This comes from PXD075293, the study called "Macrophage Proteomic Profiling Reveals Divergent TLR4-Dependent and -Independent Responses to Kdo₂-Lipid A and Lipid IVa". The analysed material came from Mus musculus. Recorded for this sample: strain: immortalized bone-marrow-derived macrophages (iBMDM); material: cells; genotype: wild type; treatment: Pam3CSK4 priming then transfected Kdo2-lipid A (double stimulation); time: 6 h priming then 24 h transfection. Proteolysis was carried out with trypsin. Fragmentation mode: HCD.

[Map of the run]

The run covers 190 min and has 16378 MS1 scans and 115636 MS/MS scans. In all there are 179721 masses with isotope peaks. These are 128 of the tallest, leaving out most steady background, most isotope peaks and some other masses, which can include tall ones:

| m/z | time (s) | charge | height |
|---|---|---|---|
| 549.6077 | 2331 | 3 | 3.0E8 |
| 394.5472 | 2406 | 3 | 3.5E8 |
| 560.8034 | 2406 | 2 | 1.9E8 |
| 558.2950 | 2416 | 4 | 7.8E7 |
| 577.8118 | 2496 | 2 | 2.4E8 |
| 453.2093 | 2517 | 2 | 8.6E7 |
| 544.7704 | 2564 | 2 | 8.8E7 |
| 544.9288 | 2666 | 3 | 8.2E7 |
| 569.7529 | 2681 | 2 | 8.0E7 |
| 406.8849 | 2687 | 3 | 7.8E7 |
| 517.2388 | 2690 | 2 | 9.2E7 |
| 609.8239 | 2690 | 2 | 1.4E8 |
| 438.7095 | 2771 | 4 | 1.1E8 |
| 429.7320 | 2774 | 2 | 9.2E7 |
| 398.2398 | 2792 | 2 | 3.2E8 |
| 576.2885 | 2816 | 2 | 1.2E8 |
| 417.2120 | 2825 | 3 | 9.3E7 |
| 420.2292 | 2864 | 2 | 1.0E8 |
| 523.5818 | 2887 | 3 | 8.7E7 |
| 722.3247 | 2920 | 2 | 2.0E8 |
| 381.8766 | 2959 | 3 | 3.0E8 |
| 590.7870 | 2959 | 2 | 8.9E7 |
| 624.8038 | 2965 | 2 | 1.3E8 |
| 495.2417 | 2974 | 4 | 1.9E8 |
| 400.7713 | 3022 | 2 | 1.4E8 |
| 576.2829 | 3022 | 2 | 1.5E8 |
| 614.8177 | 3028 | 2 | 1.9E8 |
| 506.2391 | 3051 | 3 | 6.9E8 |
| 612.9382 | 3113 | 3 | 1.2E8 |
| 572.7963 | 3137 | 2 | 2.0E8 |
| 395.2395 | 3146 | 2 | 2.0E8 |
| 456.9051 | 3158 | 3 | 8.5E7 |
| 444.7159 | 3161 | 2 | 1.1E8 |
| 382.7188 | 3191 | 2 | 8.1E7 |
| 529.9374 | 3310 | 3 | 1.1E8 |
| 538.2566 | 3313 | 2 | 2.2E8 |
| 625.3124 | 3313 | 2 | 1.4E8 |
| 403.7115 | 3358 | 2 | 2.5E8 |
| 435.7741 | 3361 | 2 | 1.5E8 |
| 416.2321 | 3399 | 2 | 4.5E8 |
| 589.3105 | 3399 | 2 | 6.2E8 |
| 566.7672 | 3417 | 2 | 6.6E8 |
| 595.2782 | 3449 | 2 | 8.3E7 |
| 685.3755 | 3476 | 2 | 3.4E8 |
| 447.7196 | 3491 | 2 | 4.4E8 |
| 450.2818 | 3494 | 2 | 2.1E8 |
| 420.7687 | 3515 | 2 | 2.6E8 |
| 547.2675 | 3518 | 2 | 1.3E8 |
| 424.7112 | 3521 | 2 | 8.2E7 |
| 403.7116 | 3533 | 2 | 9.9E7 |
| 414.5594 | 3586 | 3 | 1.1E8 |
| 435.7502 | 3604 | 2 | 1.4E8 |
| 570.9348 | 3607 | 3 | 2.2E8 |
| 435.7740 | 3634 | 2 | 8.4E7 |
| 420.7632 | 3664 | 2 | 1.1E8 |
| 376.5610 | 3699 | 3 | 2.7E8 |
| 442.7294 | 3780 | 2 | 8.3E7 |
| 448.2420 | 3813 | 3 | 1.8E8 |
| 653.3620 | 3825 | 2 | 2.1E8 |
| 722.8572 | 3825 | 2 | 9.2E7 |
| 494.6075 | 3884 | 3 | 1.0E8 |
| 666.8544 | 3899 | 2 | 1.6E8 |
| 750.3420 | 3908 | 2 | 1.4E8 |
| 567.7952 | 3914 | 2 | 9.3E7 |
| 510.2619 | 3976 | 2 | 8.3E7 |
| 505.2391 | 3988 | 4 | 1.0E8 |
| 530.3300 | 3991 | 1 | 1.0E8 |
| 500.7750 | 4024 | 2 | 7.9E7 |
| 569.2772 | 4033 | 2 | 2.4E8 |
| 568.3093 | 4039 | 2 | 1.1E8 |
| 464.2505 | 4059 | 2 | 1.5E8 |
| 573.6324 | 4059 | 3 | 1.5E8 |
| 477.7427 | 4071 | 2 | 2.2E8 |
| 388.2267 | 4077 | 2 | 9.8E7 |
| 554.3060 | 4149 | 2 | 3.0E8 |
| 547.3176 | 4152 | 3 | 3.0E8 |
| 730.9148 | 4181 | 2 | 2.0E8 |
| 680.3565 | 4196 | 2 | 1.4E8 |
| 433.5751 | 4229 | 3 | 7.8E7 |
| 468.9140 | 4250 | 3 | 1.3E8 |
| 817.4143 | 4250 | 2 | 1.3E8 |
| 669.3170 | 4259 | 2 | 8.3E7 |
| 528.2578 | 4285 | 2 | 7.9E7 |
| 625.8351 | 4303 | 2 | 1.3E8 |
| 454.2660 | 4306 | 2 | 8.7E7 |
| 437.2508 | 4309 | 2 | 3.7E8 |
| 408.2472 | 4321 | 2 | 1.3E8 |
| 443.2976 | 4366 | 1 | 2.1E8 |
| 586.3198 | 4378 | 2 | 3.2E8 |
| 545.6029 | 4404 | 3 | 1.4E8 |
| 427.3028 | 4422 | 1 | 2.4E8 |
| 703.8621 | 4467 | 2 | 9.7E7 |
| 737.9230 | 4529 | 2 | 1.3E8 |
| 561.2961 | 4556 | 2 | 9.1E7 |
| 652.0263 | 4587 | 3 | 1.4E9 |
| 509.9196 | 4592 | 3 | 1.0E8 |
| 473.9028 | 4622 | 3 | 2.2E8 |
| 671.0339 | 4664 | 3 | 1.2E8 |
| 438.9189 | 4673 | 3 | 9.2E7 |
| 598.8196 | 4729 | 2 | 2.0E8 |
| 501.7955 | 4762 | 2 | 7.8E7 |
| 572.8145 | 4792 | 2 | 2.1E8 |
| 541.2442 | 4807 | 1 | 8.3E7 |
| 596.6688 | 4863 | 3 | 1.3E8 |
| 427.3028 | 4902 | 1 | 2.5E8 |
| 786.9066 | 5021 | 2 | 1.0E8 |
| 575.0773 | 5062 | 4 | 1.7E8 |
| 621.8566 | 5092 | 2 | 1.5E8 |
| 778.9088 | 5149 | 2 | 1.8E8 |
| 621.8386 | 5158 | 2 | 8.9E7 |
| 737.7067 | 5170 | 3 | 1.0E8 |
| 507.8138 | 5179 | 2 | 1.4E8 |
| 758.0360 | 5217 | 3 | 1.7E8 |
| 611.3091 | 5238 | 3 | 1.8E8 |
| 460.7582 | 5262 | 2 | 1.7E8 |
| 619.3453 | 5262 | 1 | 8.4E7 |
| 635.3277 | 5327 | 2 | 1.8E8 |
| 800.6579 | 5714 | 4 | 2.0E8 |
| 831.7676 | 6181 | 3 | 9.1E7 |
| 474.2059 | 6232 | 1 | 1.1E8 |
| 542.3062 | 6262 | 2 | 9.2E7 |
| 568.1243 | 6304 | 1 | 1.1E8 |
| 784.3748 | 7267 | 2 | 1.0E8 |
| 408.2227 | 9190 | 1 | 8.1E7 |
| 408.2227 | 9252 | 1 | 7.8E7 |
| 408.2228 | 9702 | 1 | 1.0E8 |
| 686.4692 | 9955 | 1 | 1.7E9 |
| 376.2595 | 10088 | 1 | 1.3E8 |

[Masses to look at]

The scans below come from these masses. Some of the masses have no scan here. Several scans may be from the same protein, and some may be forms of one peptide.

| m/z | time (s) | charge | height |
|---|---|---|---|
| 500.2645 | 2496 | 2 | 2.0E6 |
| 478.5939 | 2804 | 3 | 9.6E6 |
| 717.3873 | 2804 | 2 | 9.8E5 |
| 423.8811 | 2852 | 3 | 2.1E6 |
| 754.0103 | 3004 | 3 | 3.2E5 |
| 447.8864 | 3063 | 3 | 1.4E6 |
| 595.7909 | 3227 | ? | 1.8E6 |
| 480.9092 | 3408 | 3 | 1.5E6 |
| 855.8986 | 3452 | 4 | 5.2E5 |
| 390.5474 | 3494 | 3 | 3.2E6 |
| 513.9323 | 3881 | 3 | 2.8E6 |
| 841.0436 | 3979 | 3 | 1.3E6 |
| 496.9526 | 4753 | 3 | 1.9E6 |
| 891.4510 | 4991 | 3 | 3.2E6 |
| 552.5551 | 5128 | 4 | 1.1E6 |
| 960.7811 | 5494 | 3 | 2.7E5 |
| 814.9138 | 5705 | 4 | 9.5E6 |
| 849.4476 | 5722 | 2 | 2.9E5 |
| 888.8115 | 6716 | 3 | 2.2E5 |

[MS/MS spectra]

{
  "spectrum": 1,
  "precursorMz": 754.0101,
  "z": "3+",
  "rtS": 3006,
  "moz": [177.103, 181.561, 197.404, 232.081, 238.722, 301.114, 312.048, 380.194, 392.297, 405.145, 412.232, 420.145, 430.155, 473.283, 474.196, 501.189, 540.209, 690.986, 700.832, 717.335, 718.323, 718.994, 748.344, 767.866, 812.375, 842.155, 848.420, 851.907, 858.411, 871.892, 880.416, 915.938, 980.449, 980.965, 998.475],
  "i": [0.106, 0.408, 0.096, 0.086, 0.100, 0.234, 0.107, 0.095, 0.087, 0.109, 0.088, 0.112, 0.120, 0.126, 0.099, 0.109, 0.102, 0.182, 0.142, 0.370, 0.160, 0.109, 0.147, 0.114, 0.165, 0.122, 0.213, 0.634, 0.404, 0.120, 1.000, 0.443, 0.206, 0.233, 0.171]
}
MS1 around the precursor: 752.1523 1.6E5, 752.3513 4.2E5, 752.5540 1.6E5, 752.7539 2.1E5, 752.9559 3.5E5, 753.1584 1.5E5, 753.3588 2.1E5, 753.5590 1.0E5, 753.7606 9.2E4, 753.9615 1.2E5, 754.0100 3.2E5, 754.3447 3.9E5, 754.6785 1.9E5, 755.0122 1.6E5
Best candidate: N(deam)GQEAGPATPTSTTSHM(ox)LASER
Confidence in the match: 80%
Competing matches: other (20%)
From: Interferon-activable protein 204 (Ifi204, P0DOV2) (or a close relative), if the peptide is right
Labelled peaks: [(301.114, "b3+"), (430.155, "b4+"), (501.189, "b5+"), (540.209, "b6-H2O+"), (717.335, "y13++"), (748.344, "parent-NH3+++"), (767.866, "y14++"), (848.420, "y17-CH4SO++"), (851.907, "y16++"), (871.892, "y17-NH3++"), (880.416, "y17++"), (915.938, "y18++"), (980.449, "y19++")]

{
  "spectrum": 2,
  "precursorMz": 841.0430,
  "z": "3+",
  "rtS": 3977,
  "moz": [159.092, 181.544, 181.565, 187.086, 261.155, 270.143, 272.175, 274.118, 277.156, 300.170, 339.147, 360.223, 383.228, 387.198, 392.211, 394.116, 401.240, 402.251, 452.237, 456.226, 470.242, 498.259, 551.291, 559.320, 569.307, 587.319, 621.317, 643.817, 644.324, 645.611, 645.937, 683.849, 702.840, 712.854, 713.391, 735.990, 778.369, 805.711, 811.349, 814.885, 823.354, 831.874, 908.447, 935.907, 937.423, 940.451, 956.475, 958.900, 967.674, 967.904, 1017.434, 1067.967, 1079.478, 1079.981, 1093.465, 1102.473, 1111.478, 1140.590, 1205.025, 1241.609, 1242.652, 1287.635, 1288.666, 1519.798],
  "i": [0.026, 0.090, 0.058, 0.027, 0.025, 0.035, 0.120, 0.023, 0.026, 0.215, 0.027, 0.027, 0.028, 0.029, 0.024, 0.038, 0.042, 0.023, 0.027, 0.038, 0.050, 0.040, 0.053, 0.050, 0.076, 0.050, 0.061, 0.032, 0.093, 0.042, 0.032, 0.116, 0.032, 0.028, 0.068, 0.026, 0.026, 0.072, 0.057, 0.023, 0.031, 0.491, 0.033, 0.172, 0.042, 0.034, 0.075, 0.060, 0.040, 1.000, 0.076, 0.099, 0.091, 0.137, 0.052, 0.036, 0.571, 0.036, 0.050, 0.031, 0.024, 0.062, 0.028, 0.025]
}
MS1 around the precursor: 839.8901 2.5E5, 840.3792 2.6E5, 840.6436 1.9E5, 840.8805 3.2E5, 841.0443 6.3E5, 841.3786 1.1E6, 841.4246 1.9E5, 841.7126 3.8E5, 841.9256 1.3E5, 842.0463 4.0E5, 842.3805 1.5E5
Best candidate: IWSTVPTDEEDEM(ox)EEATNRPR
Confidence in the match: 90%
From: Ribosome biogenesis protein WDR12 (Wdr12, Q9JJA4)
Labelled peaks: [(159.092, "immonium W"), (272.175, "y2+"), (274.118, "WS internal"), (300.170, "b2+"), (387.198, "b3+"), (470.242, "b4-H2O+"), (559.320, "a5+"), (569.307, "b5-H2O+"), (587.319, "b5+"), (811.349, "y13++"), (935.907, "y16-CH4SO++"), (958.900, "y16-H2O++"), (967.904, "y16++"), (1017.434, "y17++"), (1067.967, "y18++"), (1079.478, "y19-CH4SO++"), (1079.981, "y19-CH4SO++ isotope"), (1102.473, "y9-NH3+"), (1111.478, "y19++")]

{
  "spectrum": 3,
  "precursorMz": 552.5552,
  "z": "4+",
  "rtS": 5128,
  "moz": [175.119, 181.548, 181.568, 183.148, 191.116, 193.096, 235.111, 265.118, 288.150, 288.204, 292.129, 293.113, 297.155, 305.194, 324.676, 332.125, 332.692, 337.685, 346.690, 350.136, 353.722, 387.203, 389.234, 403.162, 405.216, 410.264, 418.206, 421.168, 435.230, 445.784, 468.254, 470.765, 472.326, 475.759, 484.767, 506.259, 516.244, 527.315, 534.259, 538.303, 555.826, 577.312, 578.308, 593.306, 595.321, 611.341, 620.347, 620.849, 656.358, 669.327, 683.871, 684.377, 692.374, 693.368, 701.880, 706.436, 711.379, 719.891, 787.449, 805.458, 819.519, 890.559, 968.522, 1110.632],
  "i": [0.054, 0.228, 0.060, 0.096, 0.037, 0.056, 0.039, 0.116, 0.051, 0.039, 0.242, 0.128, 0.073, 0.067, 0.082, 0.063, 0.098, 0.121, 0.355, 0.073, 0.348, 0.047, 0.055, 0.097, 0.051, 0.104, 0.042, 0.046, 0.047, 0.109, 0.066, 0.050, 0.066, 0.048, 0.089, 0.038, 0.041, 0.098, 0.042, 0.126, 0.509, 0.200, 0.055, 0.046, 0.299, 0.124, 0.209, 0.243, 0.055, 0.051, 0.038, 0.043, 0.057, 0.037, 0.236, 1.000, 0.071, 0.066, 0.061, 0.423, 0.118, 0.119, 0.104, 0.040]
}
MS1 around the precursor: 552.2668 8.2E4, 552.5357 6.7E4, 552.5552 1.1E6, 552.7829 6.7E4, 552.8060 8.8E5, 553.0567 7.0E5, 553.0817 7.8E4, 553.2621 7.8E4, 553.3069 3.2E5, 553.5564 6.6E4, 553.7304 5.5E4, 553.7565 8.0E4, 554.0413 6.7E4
Best candidate: GVTHTVPIYEGYALPHAILR
Confidence in the match: 99%
From: Actin, cytoplasmic 1 (Actb, P60710) (or a close relative)
Labelled peaks: [(175.119, "y1+"), (265.118, "YE-CO internal"), (288.204, "y2+"), (292.129, "GYA internal"), (293.113, "YE internal"), (305.194, "y5++"), (332.125, "YEG-H2O internal"), (337.685, "b7-H2O++"), (346.690, "b7++"), (350.136, "YEG internal"), (353.722, "y6++"), (405.216, "GYAL internal"), (410.264, "y7++"), (445.784, "y8++"), (468.254, "y12+++"), (472.326, "y4+"), (475.759, "b9-H2O++"), (484.767, "b9++"), (527.315, "y9++"), (538.303, "y14+++"), (555.826, "y10++"), (577.312, "b6-H2O+"), (595.321, "b6+"), (611.341, "y11-H2O++"), (620.347, "y11++"), (620.849, "y11++ isotope"), (684.377, "y18+++"), (692.374, "b7+"), (693.368, "y12-NH3++"), (701.880, "y12++"), (706.436, "y6+"), (787.449, "b8-H2O+"), (805.458, "b8+"), (819.519, "y7+"), (890.559, "y8+"), (968.522, "b9+"), (1110.632, "y10+")]

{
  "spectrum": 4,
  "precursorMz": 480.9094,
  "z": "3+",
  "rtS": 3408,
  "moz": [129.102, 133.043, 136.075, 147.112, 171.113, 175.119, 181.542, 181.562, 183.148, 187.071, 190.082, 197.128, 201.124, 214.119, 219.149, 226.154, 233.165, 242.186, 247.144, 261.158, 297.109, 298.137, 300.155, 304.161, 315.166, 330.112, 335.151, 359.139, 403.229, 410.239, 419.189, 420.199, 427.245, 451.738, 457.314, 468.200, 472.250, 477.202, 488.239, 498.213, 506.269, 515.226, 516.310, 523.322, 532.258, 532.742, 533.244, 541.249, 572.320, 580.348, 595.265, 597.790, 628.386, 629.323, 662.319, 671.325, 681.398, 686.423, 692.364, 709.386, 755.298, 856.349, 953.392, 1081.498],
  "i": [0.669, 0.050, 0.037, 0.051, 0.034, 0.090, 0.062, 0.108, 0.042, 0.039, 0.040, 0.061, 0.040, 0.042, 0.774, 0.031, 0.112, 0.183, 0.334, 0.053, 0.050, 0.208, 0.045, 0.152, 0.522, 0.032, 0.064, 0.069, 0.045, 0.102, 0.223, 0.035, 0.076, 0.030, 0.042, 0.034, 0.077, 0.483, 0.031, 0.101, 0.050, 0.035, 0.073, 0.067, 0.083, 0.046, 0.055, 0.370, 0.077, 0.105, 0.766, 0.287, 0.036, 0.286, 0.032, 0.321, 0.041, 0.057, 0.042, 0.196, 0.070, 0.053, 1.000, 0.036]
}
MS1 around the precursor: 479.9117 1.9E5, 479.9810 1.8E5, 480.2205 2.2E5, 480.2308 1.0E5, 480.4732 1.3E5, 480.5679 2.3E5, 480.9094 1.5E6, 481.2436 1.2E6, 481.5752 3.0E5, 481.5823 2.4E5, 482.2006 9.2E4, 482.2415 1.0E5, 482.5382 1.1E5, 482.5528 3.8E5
Best candidate: VFIKPTC(cam)PYC(cam)R
Confidence in the match: 99%
From: Glutaredoxin-1 (Glrx, Q9QUH0)
Labelled peaks: [(133.043, "immonium C(cam)"), (136.075, "immonium Y"), (175.119, "y1+"), (219.149, "a2+"), (226.154, "KP internal"), (233.165, "FI-CO internal"), (242.186, "IK internal"), (247.144, "b2+"), (261.158, "FI internal"), (298.137, "y4++"), (335.151, "y2+"), (359.139, "PTC(cam) internal"), (468.200, "y7-H2O++"), (477.202, "y7++"), (498.213, "y3+"), (541.249, "y8++"), (595.265, "y4+"), (597.790, "y9++"), (662.319, "y10-H2O++"), (671.325, "y10++"), (686.423, "b6+"), (755.298, "y5+"), (856.349, "y6+"), (953.392, "y7+"), (1081.498, "y8+")]

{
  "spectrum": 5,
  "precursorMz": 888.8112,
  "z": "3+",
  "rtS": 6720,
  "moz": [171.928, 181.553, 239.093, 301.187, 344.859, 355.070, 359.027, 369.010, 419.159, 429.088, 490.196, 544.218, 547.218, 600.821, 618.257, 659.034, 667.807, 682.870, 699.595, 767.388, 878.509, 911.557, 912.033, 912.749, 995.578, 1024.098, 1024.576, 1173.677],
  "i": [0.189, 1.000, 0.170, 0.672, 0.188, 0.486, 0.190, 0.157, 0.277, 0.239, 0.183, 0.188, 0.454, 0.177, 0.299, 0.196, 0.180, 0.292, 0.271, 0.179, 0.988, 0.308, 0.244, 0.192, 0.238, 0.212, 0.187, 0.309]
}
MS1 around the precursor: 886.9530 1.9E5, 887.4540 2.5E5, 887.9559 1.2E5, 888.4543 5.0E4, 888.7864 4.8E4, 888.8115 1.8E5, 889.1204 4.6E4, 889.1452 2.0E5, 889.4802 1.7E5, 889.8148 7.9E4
Best candidate: (ac)-ASAM(ox)AGAGPAPGLPVAGGPVVPGPGVGIPGK
Confidence in the match: 90%
From: RNA-binding protein 42 (Rbm42, Q91V81)
Labelled peaks: [(301.187, "y3+"), (419.159, "b4+"), (490.196, "b5+"), (547.218, "b6+"), (618.257, "b7+"), (878.509, "y10+"), (995.578, "y23++"), (1024.098, "y24++")]

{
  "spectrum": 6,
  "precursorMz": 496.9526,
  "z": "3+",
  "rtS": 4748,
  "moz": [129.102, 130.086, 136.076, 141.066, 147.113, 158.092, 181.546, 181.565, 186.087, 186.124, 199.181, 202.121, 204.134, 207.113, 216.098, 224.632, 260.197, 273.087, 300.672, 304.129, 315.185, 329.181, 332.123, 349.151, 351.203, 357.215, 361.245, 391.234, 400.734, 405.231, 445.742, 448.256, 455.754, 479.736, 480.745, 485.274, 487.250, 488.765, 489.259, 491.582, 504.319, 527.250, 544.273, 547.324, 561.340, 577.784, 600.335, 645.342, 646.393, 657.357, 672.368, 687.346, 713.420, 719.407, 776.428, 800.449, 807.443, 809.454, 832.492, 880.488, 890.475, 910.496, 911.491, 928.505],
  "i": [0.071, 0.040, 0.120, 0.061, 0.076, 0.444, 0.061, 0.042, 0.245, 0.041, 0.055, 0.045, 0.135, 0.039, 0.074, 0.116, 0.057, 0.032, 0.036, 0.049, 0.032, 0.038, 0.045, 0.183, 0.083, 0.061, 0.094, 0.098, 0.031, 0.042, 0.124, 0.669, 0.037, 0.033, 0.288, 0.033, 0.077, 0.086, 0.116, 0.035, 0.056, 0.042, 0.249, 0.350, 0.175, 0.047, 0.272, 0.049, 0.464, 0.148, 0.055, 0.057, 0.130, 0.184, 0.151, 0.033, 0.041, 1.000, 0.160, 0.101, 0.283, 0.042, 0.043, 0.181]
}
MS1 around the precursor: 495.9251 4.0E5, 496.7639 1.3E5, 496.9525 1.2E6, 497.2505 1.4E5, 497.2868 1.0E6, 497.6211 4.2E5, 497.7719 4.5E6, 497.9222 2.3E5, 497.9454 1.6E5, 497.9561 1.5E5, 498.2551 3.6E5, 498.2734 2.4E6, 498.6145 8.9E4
Best candidate: unidentified

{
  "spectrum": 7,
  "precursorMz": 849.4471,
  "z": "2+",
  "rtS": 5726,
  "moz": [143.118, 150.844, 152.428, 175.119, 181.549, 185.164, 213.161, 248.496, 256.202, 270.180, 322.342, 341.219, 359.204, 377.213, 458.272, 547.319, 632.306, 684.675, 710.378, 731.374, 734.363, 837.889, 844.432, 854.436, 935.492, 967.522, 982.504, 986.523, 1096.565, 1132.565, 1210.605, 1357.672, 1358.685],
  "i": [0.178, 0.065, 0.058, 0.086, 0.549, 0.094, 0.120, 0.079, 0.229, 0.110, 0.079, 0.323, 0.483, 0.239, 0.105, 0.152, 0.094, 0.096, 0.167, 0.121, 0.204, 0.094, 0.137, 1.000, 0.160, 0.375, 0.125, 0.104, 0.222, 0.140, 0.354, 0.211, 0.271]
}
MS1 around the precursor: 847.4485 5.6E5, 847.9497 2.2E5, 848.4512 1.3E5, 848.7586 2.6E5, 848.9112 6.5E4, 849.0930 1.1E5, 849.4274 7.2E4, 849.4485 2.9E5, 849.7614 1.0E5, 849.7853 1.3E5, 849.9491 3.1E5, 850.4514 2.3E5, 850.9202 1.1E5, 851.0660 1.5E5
Best candidate: VLQFNEIGSYGITTR
Confidence in the match: 99%
From: Plasminogen activator inhibitor 2, macrophage (Serpinb2, P12388)
Labelled peaks: [(175.119, "y1+"), (185.164, "a2+"), (213.161, "b2+"), (341.219, "b3+"), (359.204, "y3-H2O+"), (377.213, "y3+"), (547.319, "y5+"), (710.378, "y6+"), (731.374, "b6+"), (734.363, "y13-H2O++"), (854.436, "y8+"), (967.522, "y9+"), (1096.565, "y10+"), (1210.605, "y11+"), (1357.672, "y12+"), (1358.685, "y12+ isotope")]

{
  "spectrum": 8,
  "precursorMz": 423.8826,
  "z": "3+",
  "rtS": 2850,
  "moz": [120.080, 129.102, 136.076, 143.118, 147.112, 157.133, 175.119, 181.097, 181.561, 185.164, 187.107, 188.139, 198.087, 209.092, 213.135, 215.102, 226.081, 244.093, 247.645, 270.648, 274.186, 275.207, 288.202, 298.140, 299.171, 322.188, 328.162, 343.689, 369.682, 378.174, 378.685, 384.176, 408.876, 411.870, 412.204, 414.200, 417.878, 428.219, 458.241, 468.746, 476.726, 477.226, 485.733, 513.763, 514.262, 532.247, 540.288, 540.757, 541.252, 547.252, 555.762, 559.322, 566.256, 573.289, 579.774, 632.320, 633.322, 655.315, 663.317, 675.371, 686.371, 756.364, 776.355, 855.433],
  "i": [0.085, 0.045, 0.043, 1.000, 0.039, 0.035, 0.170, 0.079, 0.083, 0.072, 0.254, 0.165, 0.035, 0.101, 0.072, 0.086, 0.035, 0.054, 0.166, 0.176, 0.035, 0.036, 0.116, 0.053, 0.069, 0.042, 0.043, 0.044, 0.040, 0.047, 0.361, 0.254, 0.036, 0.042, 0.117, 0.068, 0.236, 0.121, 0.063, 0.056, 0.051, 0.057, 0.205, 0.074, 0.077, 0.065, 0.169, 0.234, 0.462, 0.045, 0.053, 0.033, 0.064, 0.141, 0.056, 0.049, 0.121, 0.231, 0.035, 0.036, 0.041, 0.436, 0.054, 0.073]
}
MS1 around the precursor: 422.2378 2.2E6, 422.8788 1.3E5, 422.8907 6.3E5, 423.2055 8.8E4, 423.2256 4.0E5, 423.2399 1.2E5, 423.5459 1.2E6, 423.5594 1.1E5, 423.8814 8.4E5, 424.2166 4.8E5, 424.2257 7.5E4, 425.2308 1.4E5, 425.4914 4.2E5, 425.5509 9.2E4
Best candidate: QPEGTALNHFR
Confidence in the match: 90%
From: Enhancer of mRNA-decapping protein 4 (Edc4, Q3UJB9)
Labelled peaks: [(120.080, "immonium F"), (175.119, "y1+"), (209.092, "b2-NH3+"), (322.188, "y2+"), (343.689, "y5++"), (417.878, "parent-H2O+++"), (458.241, "y8++"), (513.763, "y9-H2O++"), (514.262, "y9-H2O++ isotope"), (566.256, "b6-H2O+"), (573.289, "y4+"), (686.371, "y5+")]

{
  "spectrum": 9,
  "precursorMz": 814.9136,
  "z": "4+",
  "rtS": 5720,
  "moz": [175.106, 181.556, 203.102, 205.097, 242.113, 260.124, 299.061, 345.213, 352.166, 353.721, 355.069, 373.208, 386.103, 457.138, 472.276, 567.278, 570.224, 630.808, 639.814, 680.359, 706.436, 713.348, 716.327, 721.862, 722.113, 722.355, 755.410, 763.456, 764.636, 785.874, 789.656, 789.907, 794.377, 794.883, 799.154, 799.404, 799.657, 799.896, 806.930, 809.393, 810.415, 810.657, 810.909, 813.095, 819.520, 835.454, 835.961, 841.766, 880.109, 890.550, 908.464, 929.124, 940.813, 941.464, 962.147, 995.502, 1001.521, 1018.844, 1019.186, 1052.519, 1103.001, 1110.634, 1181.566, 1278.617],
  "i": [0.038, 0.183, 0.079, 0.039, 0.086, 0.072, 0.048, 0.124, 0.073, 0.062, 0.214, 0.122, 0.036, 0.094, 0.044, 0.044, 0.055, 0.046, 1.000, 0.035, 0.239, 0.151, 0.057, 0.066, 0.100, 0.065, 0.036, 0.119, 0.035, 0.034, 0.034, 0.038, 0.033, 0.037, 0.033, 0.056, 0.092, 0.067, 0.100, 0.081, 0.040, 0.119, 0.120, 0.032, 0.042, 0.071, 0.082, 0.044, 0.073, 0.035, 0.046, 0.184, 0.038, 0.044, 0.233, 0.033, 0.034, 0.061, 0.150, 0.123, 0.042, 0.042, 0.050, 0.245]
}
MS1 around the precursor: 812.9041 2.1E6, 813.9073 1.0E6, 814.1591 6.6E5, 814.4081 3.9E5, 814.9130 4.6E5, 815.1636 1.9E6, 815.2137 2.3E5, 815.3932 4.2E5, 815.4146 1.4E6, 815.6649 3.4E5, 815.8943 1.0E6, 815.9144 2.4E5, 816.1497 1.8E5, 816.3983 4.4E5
Best candidate: none found

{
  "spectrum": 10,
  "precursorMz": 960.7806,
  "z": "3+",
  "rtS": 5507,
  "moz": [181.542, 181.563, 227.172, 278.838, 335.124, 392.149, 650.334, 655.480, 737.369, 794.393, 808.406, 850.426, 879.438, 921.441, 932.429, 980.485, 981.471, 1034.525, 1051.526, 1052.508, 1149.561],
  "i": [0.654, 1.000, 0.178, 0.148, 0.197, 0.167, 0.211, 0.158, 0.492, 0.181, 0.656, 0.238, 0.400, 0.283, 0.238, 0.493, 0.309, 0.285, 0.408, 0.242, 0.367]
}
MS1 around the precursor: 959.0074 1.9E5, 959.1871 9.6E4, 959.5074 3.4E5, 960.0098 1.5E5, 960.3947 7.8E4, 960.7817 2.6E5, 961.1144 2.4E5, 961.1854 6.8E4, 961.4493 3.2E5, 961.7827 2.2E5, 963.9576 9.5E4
Best candidate: EK(cam)LC(cam)YVALDFEQEM(ox)ATAASSSSLEK
Confidence in the match: 25%
Competing matches: E(cam)KLC(cam)YVALDFEQEM(ox)ATAASSSSLEK (10%); other (65%)
Same sequence; the site is what is uncertain.
From: Actin, cytoplasmic 1 (Actb, P60710) (or a close relative), if the peptide is right
Labelled peaks for the first candidate: [(650.334, "y6+"), (737.369, "y7+"), (808.406, "y8+"), (850.426, "b6+"), (879.438, "y9+"), (921.441, "b7+"), (980.485, "y10+"), (1034.525, "b8+"), (1051.526, "y11+"), (1149.561, "b9+")]

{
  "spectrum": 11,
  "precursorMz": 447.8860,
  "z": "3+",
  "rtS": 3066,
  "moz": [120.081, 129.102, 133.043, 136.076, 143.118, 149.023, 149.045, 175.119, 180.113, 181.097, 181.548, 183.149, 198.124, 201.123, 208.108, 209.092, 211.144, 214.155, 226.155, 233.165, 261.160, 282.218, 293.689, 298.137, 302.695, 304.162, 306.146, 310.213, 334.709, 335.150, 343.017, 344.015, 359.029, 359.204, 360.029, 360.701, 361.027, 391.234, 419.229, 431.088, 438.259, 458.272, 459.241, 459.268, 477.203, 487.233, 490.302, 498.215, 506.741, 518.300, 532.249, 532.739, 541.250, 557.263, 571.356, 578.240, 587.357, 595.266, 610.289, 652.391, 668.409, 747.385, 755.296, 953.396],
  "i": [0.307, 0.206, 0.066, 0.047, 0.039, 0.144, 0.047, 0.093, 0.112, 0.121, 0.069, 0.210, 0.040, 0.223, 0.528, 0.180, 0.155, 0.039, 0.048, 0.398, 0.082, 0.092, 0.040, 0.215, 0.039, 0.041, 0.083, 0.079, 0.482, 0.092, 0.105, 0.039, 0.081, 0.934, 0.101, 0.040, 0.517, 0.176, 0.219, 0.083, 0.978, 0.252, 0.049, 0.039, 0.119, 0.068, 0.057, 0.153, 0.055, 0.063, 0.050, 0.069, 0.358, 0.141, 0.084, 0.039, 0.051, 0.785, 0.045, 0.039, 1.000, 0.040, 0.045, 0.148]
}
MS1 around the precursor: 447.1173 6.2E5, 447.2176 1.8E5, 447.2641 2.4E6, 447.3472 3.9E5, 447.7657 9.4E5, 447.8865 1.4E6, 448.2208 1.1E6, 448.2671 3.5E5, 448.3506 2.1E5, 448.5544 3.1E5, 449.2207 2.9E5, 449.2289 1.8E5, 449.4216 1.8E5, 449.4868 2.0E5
Relative to scan 4, this peptide measures about 99.07 Da lighter. Recurring here: that scan's y2+, y3+, y4+, y4++, y5+, y7+, y7++ and y8++. Shifted by that mass: that scan's b6+ to 587.357 (b5+ here).
Best candidate: FIKPTC(cam)PYC(cam)R
Confidence in the match: 99%
From: Glutaredoxin-1 (Glrx, Q9QUH0)
Labelled peaks: [(120.081, "immonium F"), (133.043, "immonium C(cam)"), (136.076, "immonium Y"), (175.119, "y1+"), (233.165, "a2+"), (261.160, "b2+"), (298.137, "y4++"), (335.150, "y2+"), (477.203, "y7++"), (487.233, "KPTC(cam) internal"), (498.215, "y3+"), (532.249, "y8-H2O++"), (532.739, "y8-NH3++"), (541.250, "y8++"), (578.240, "y4-NH3+"), (587.357, "b5+"), (595.266, "y4+"), (747.385, "b6+"), (755.296, "y5+"), (953.396, "y7+")]

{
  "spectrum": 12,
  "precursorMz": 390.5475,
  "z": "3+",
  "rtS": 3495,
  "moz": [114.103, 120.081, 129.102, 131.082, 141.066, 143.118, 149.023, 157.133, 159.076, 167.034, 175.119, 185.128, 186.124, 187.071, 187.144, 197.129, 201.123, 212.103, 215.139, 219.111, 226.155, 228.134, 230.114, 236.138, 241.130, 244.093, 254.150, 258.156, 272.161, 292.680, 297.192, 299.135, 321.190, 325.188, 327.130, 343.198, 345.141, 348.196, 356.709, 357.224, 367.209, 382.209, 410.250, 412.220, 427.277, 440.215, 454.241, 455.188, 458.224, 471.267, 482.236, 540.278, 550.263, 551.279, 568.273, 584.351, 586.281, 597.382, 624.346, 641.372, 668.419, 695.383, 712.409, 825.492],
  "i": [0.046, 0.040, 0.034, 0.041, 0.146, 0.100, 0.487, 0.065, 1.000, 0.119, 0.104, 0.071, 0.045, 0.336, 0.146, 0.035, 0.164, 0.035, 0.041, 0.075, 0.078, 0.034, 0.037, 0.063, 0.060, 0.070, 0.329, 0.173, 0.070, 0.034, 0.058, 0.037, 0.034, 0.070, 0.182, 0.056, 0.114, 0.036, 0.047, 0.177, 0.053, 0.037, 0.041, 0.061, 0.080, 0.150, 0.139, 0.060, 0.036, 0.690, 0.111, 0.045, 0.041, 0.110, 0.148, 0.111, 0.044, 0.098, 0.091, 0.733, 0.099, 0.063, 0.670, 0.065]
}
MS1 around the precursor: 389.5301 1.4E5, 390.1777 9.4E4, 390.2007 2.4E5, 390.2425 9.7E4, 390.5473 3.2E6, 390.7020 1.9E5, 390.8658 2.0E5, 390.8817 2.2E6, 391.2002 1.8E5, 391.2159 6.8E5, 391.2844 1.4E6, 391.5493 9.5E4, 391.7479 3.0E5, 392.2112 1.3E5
Best candidate: SEAGLAGAPARAV
Confidence in the match: 80%
Competing matches: other (20%)
From: AP-3 complex subunit sigma-1 (Ap3s1, Q9DCR2), if the peptide is right
Labelled peaks: [(292.680, "y6++"), (321.190, "y7++"), (327.130, "b4-H2O+"), (345.141, "b4+"), (348.196, "y8-NH3++"), (356.709, "y8++"), (440.215, "b5-H2O+"), (458.224, "b5+"), (568.273, "b7-H2O+"), (584.351, "y6+"), (586.281, "b7+"), (624.346, "y7-NH3+"), (641.372, "y7+"), (695.383, "y8-NH3+"), (712.409, "y8+"), (825.492, "y9+")]

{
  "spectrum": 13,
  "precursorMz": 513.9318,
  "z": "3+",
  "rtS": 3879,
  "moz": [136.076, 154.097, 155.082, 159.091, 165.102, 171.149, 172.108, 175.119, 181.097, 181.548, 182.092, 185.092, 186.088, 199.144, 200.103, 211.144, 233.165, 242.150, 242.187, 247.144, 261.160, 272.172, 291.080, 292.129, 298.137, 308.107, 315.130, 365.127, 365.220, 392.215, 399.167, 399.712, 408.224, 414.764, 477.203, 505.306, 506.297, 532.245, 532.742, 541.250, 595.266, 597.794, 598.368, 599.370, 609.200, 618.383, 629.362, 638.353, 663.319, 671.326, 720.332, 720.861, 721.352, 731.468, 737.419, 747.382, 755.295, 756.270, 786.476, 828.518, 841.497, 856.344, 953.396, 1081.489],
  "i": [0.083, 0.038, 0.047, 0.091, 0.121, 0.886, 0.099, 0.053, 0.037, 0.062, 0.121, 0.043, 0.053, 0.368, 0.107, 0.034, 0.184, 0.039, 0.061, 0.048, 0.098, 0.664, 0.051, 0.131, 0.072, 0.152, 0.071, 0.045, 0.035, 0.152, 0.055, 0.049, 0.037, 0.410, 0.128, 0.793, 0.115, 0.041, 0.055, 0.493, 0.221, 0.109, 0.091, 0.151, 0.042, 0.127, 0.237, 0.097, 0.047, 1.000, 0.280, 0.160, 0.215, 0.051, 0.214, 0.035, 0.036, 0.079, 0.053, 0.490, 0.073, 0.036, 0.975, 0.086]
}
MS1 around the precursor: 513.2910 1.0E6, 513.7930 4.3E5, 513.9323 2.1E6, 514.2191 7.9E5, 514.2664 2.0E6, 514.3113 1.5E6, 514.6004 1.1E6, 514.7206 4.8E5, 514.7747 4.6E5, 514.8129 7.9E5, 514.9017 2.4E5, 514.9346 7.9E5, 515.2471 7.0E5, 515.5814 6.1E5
Against scan 4, the neutral mass is about 99.07 Da heavier. Recurring here: that scan's y5+, y6+, y7+, y7++, y8+, y8++, y9++ and y10++.
Best candidate: VVFIKPTC(cam)PYC(cam)R
Confidence in the match: 99%
From: Glutaredoxin-1 (Glrx, Q9QUH0)
Labelled peaks: [(136.076, "immonium Y"), (171.149, "a2+"), (175.119, "y1+"), (199.144, "b2+"), (233.165, "FI-CO internal"), (242.187, "IK internal"), (247.144, "VF internal"), (261.160, "FI internal"), (298.137, "y4++"), (477.203, "y7++"), (532.245, "y8-H2O++"), (532.742, "y8-NH3++"), (541.250, "y8++"), (595.266, "y4+"), (597.794, "y9++"), (671.326, "y10++"), (720.861, "y11++"), (755.295, "y5+"), (856.344, "y6+"), (953.396, "y7+"), (1081.489, "y8+")]

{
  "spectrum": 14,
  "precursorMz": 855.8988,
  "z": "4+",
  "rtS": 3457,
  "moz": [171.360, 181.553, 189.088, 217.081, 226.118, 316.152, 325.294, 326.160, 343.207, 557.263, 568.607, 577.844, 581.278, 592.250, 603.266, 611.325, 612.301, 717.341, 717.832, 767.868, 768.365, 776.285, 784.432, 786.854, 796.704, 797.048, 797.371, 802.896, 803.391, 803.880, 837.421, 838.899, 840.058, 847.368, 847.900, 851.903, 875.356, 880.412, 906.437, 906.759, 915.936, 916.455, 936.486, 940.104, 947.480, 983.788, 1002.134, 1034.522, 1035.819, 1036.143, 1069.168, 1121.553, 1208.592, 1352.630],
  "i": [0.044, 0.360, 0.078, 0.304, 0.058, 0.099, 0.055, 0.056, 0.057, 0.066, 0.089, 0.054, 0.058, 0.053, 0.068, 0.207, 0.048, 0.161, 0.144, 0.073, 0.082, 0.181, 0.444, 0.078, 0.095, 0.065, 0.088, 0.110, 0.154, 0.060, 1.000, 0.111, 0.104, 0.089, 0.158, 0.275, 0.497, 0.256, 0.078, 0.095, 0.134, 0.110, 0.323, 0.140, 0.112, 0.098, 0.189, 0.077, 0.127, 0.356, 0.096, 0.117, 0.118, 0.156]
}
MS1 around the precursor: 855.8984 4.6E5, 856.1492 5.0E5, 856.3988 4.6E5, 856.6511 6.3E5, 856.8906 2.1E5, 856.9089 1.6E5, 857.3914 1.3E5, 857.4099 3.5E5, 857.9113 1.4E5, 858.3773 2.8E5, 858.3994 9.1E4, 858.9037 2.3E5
Best candidate: SEVTGETSLEKN(deam)GQEAGPATPTSTTSHM(ox)LASER
Confidence in the match: 70%
Competing matches: other (30%)
From: Interferon-activable protein 204 (Ifi204, P0DOV2) (or a close relative), if the peptide is right
Labelled peaks: [(189.088, "a2+"), (217.081, "b2+"), (226.118, "AGP internal"), (316.152, "b3+"), (581.278, "b11++"), (603.266, "b6+"), (717.341, "y13++"), (767.868, "y14++"), (768.365, "y14++ isotope"), (786.854, "b15-H2O++"), (796.704, "y23+++"), (803.391, "y15++"), (851.903, "y16++"), (880.412, "y17++"), (906.437, "y26+++"), (915.936, "y18++"), (940.104, "y27+++"), (1002.134, "y29+++"), (1035.819, "y30+++")]

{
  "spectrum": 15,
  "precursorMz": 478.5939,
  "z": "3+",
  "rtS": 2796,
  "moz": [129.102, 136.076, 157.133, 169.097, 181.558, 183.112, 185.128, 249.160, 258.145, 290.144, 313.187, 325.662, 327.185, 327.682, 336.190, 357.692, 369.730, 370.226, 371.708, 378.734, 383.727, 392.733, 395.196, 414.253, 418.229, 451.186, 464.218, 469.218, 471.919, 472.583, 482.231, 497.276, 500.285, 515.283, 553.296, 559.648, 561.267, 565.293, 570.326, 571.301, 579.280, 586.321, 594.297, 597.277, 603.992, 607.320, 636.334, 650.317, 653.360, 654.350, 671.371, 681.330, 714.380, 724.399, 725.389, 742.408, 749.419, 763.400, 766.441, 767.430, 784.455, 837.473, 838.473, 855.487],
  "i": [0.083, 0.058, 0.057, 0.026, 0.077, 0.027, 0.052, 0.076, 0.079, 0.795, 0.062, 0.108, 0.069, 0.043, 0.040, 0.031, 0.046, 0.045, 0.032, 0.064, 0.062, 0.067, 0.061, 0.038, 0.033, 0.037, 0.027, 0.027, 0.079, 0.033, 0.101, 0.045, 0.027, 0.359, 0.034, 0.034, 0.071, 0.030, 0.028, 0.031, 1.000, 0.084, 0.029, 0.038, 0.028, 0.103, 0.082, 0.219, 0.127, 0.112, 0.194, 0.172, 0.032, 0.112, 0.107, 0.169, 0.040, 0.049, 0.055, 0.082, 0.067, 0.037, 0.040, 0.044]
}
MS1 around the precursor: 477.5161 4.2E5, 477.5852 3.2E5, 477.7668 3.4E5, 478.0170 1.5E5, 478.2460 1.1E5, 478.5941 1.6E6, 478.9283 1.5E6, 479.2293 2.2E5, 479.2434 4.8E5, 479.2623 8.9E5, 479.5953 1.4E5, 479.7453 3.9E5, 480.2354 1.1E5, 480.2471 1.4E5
Best candidate: QKEITALAPSTM(ox)K
Confidence in the match: 98%
From: Actin, cytoplasmic 1 (Actb, P60710) (or a close relative)
Labelled peaks: [(129.102, "y1-H2O+"), (157.133, "AL-CO internal"), (169.097, "AP internal"), (185.128, "AL internal"), (258.145, "y5-CH4SO++"), (290.144, "y5++"), (325.662, "y6++"), (327.185, "b6-H2O++"), (336.190, "b6++"), (383.727, "b7-H2O++"), (392.733, "b7++"), (395.196, "y3+"), (418.229, "y4-CH4SO+"), (464.218, "y4-H2O+"), (482.231, "y4+"), (515.283, "y5-CH4SO+"), (561.267, "y5-H2O+"), (579.280, "y5+"), (586.321, "y6-CH4SO+"), (650.317, "y6+"), (653.360, "y12++"), (654.350, "b6-NH3+"), (671.371, "b6+"), (763.400, "y7+"), (766.441, "b7-H2O+"), (767.430, "b7-NH3+"), (784.455, "b7+"), (838.473, "b8-NH3+"), (855.487, "b8+")]

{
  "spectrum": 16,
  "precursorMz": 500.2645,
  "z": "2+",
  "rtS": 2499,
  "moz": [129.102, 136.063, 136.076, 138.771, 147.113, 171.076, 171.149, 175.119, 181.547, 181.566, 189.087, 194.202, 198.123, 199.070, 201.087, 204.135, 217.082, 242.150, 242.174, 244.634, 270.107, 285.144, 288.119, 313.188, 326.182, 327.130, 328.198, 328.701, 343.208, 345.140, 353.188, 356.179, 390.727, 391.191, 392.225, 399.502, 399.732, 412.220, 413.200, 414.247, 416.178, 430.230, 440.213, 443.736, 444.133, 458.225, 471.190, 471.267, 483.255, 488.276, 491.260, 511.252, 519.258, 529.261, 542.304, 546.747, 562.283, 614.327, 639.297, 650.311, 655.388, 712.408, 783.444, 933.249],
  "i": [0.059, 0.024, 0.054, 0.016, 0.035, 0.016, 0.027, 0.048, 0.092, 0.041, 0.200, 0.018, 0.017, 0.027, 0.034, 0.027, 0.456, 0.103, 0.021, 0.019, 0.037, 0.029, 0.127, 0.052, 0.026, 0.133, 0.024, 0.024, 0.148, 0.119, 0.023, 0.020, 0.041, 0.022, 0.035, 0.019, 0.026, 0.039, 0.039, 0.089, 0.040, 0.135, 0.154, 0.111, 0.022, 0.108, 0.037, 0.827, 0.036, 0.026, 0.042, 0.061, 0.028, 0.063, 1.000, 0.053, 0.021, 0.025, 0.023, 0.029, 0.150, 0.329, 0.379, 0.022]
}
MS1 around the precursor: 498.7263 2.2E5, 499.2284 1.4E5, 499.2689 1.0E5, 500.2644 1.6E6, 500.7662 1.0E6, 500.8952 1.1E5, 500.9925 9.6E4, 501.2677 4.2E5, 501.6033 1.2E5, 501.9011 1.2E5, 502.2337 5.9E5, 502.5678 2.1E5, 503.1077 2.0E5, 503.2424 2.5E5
Best candidate: SEAGLAGAPAR
Confidence in the match: 99%
From: AP-3 complex subunit sigma-1 (Ap3s1, Q9DCR2)
Labelled peaks: [(175.119, "y1+"), (189.087, "a2+"), (199.070, "b2-H2O+"), (201.087, "EA internal"), (217.082, "b2+"), (242.150, "AGL internal"), (270.107, "b3-H2O+"), (288.119, "b3+"), (313.188, "AGLA internal"), (326.182, "y3-NH3+"), (327.130, "b4-H2O+"), (328.198, "y7++"), (343.208, "y3+"), (345.140, "b4+"), (392.225, "y9++"), (414.247, "y4+"), (430.230, "a5+"), (440.213, "b5-H2O+"), (458.225, "b5+"), (471.267, "y5+"), (491.260, "parent-H2O++"), (511.252, "b6-H2O+"), (529.261, "b6+"), (542.304, "y6+"), (655.388, "y7+"), (712.408, "y8+"), (783.444, "y9+")]

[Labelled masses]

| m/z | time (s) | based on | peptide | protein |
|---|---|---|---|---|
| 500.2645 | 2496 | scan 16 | SEAGLAGAPAR | Ap3s1 |
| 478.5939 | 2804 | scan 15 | QKEITALAPSTM(ox)K | Actb (or a close relative) |
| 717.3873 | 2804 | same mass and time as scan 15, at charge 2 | QKEITALAPSTM(ox)K | Actb (or a close relative) |
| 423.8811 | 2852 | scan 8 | QPEGTALNHFR | Edc4 |
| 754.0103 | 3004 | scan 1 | N(deam)GQEAGPATPTSTTSHM(ox)LASER (uncertain) | Ifi204 (or a close relative), if the peptide is right |
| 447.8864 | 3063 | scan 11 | FIKPTC(cam)PYC(cam)R | Glrx |
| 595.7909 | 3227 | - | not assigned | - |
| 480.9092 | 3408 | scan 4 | VFIKPTC(cam)PYC(cam)R | Glrx |
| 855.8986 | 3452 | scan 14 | SEVTGETSLEKN(deam)GQEAGPATPTSTTSHM(ox)LASER (uncertain) | Ifi204 (or a close relative), if the peptide is right |
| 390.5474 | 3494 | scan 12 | SEAGLAGAPARAV (uncertain) | Ap3s1, if the peptide is right |
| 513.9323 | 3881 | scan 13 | VVFIKPTC(cam)PYC(cam)R | Glrx |
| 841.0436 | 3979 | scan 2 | IWSTVPTDEEDEM(ox)EEATNRPR | Wdr12 |
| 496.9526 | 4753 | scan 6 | not assigned | - |
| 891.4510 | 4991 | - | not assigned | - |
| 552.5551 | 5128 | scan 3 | GVTHTVPIYEGYALPHAILR | Actb (or a close relative) |
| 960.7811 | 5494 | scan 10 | EK(cam)LC(cam)YVALDFEQEM(ox)ATAASSSSLEK (only a guess) | Actb (or a close relative), if the peptide is right |
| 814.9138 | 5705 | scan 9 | not assigned | - |
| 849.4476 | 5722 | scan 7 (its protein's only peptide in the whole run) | VLQFNEIGSYGITTR | Serpinb2 (rests on one peptide) |
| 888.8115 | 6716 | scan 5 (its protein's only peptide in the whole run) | (ac)-ASAM(ox)AGAGPAPGLPVAGGPVVPGPGVGIPGK | Rbm42 (rests on one peptide) |

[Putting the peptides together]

- Scans 3 and 15: 2 peptides of Actin, cytoplasmic 1 (Actb, P60710). These scans cover residues 158-177 and 314-326 of its 375 residues. Each could also come from a close relative. Scan 10 may belong here too.
- Scans 4, 11 and 13: 3 peptides of Glutaredoxin-1 (Glrx, Q9QUH0). These scans cover residues 16-27 of its 107 residues.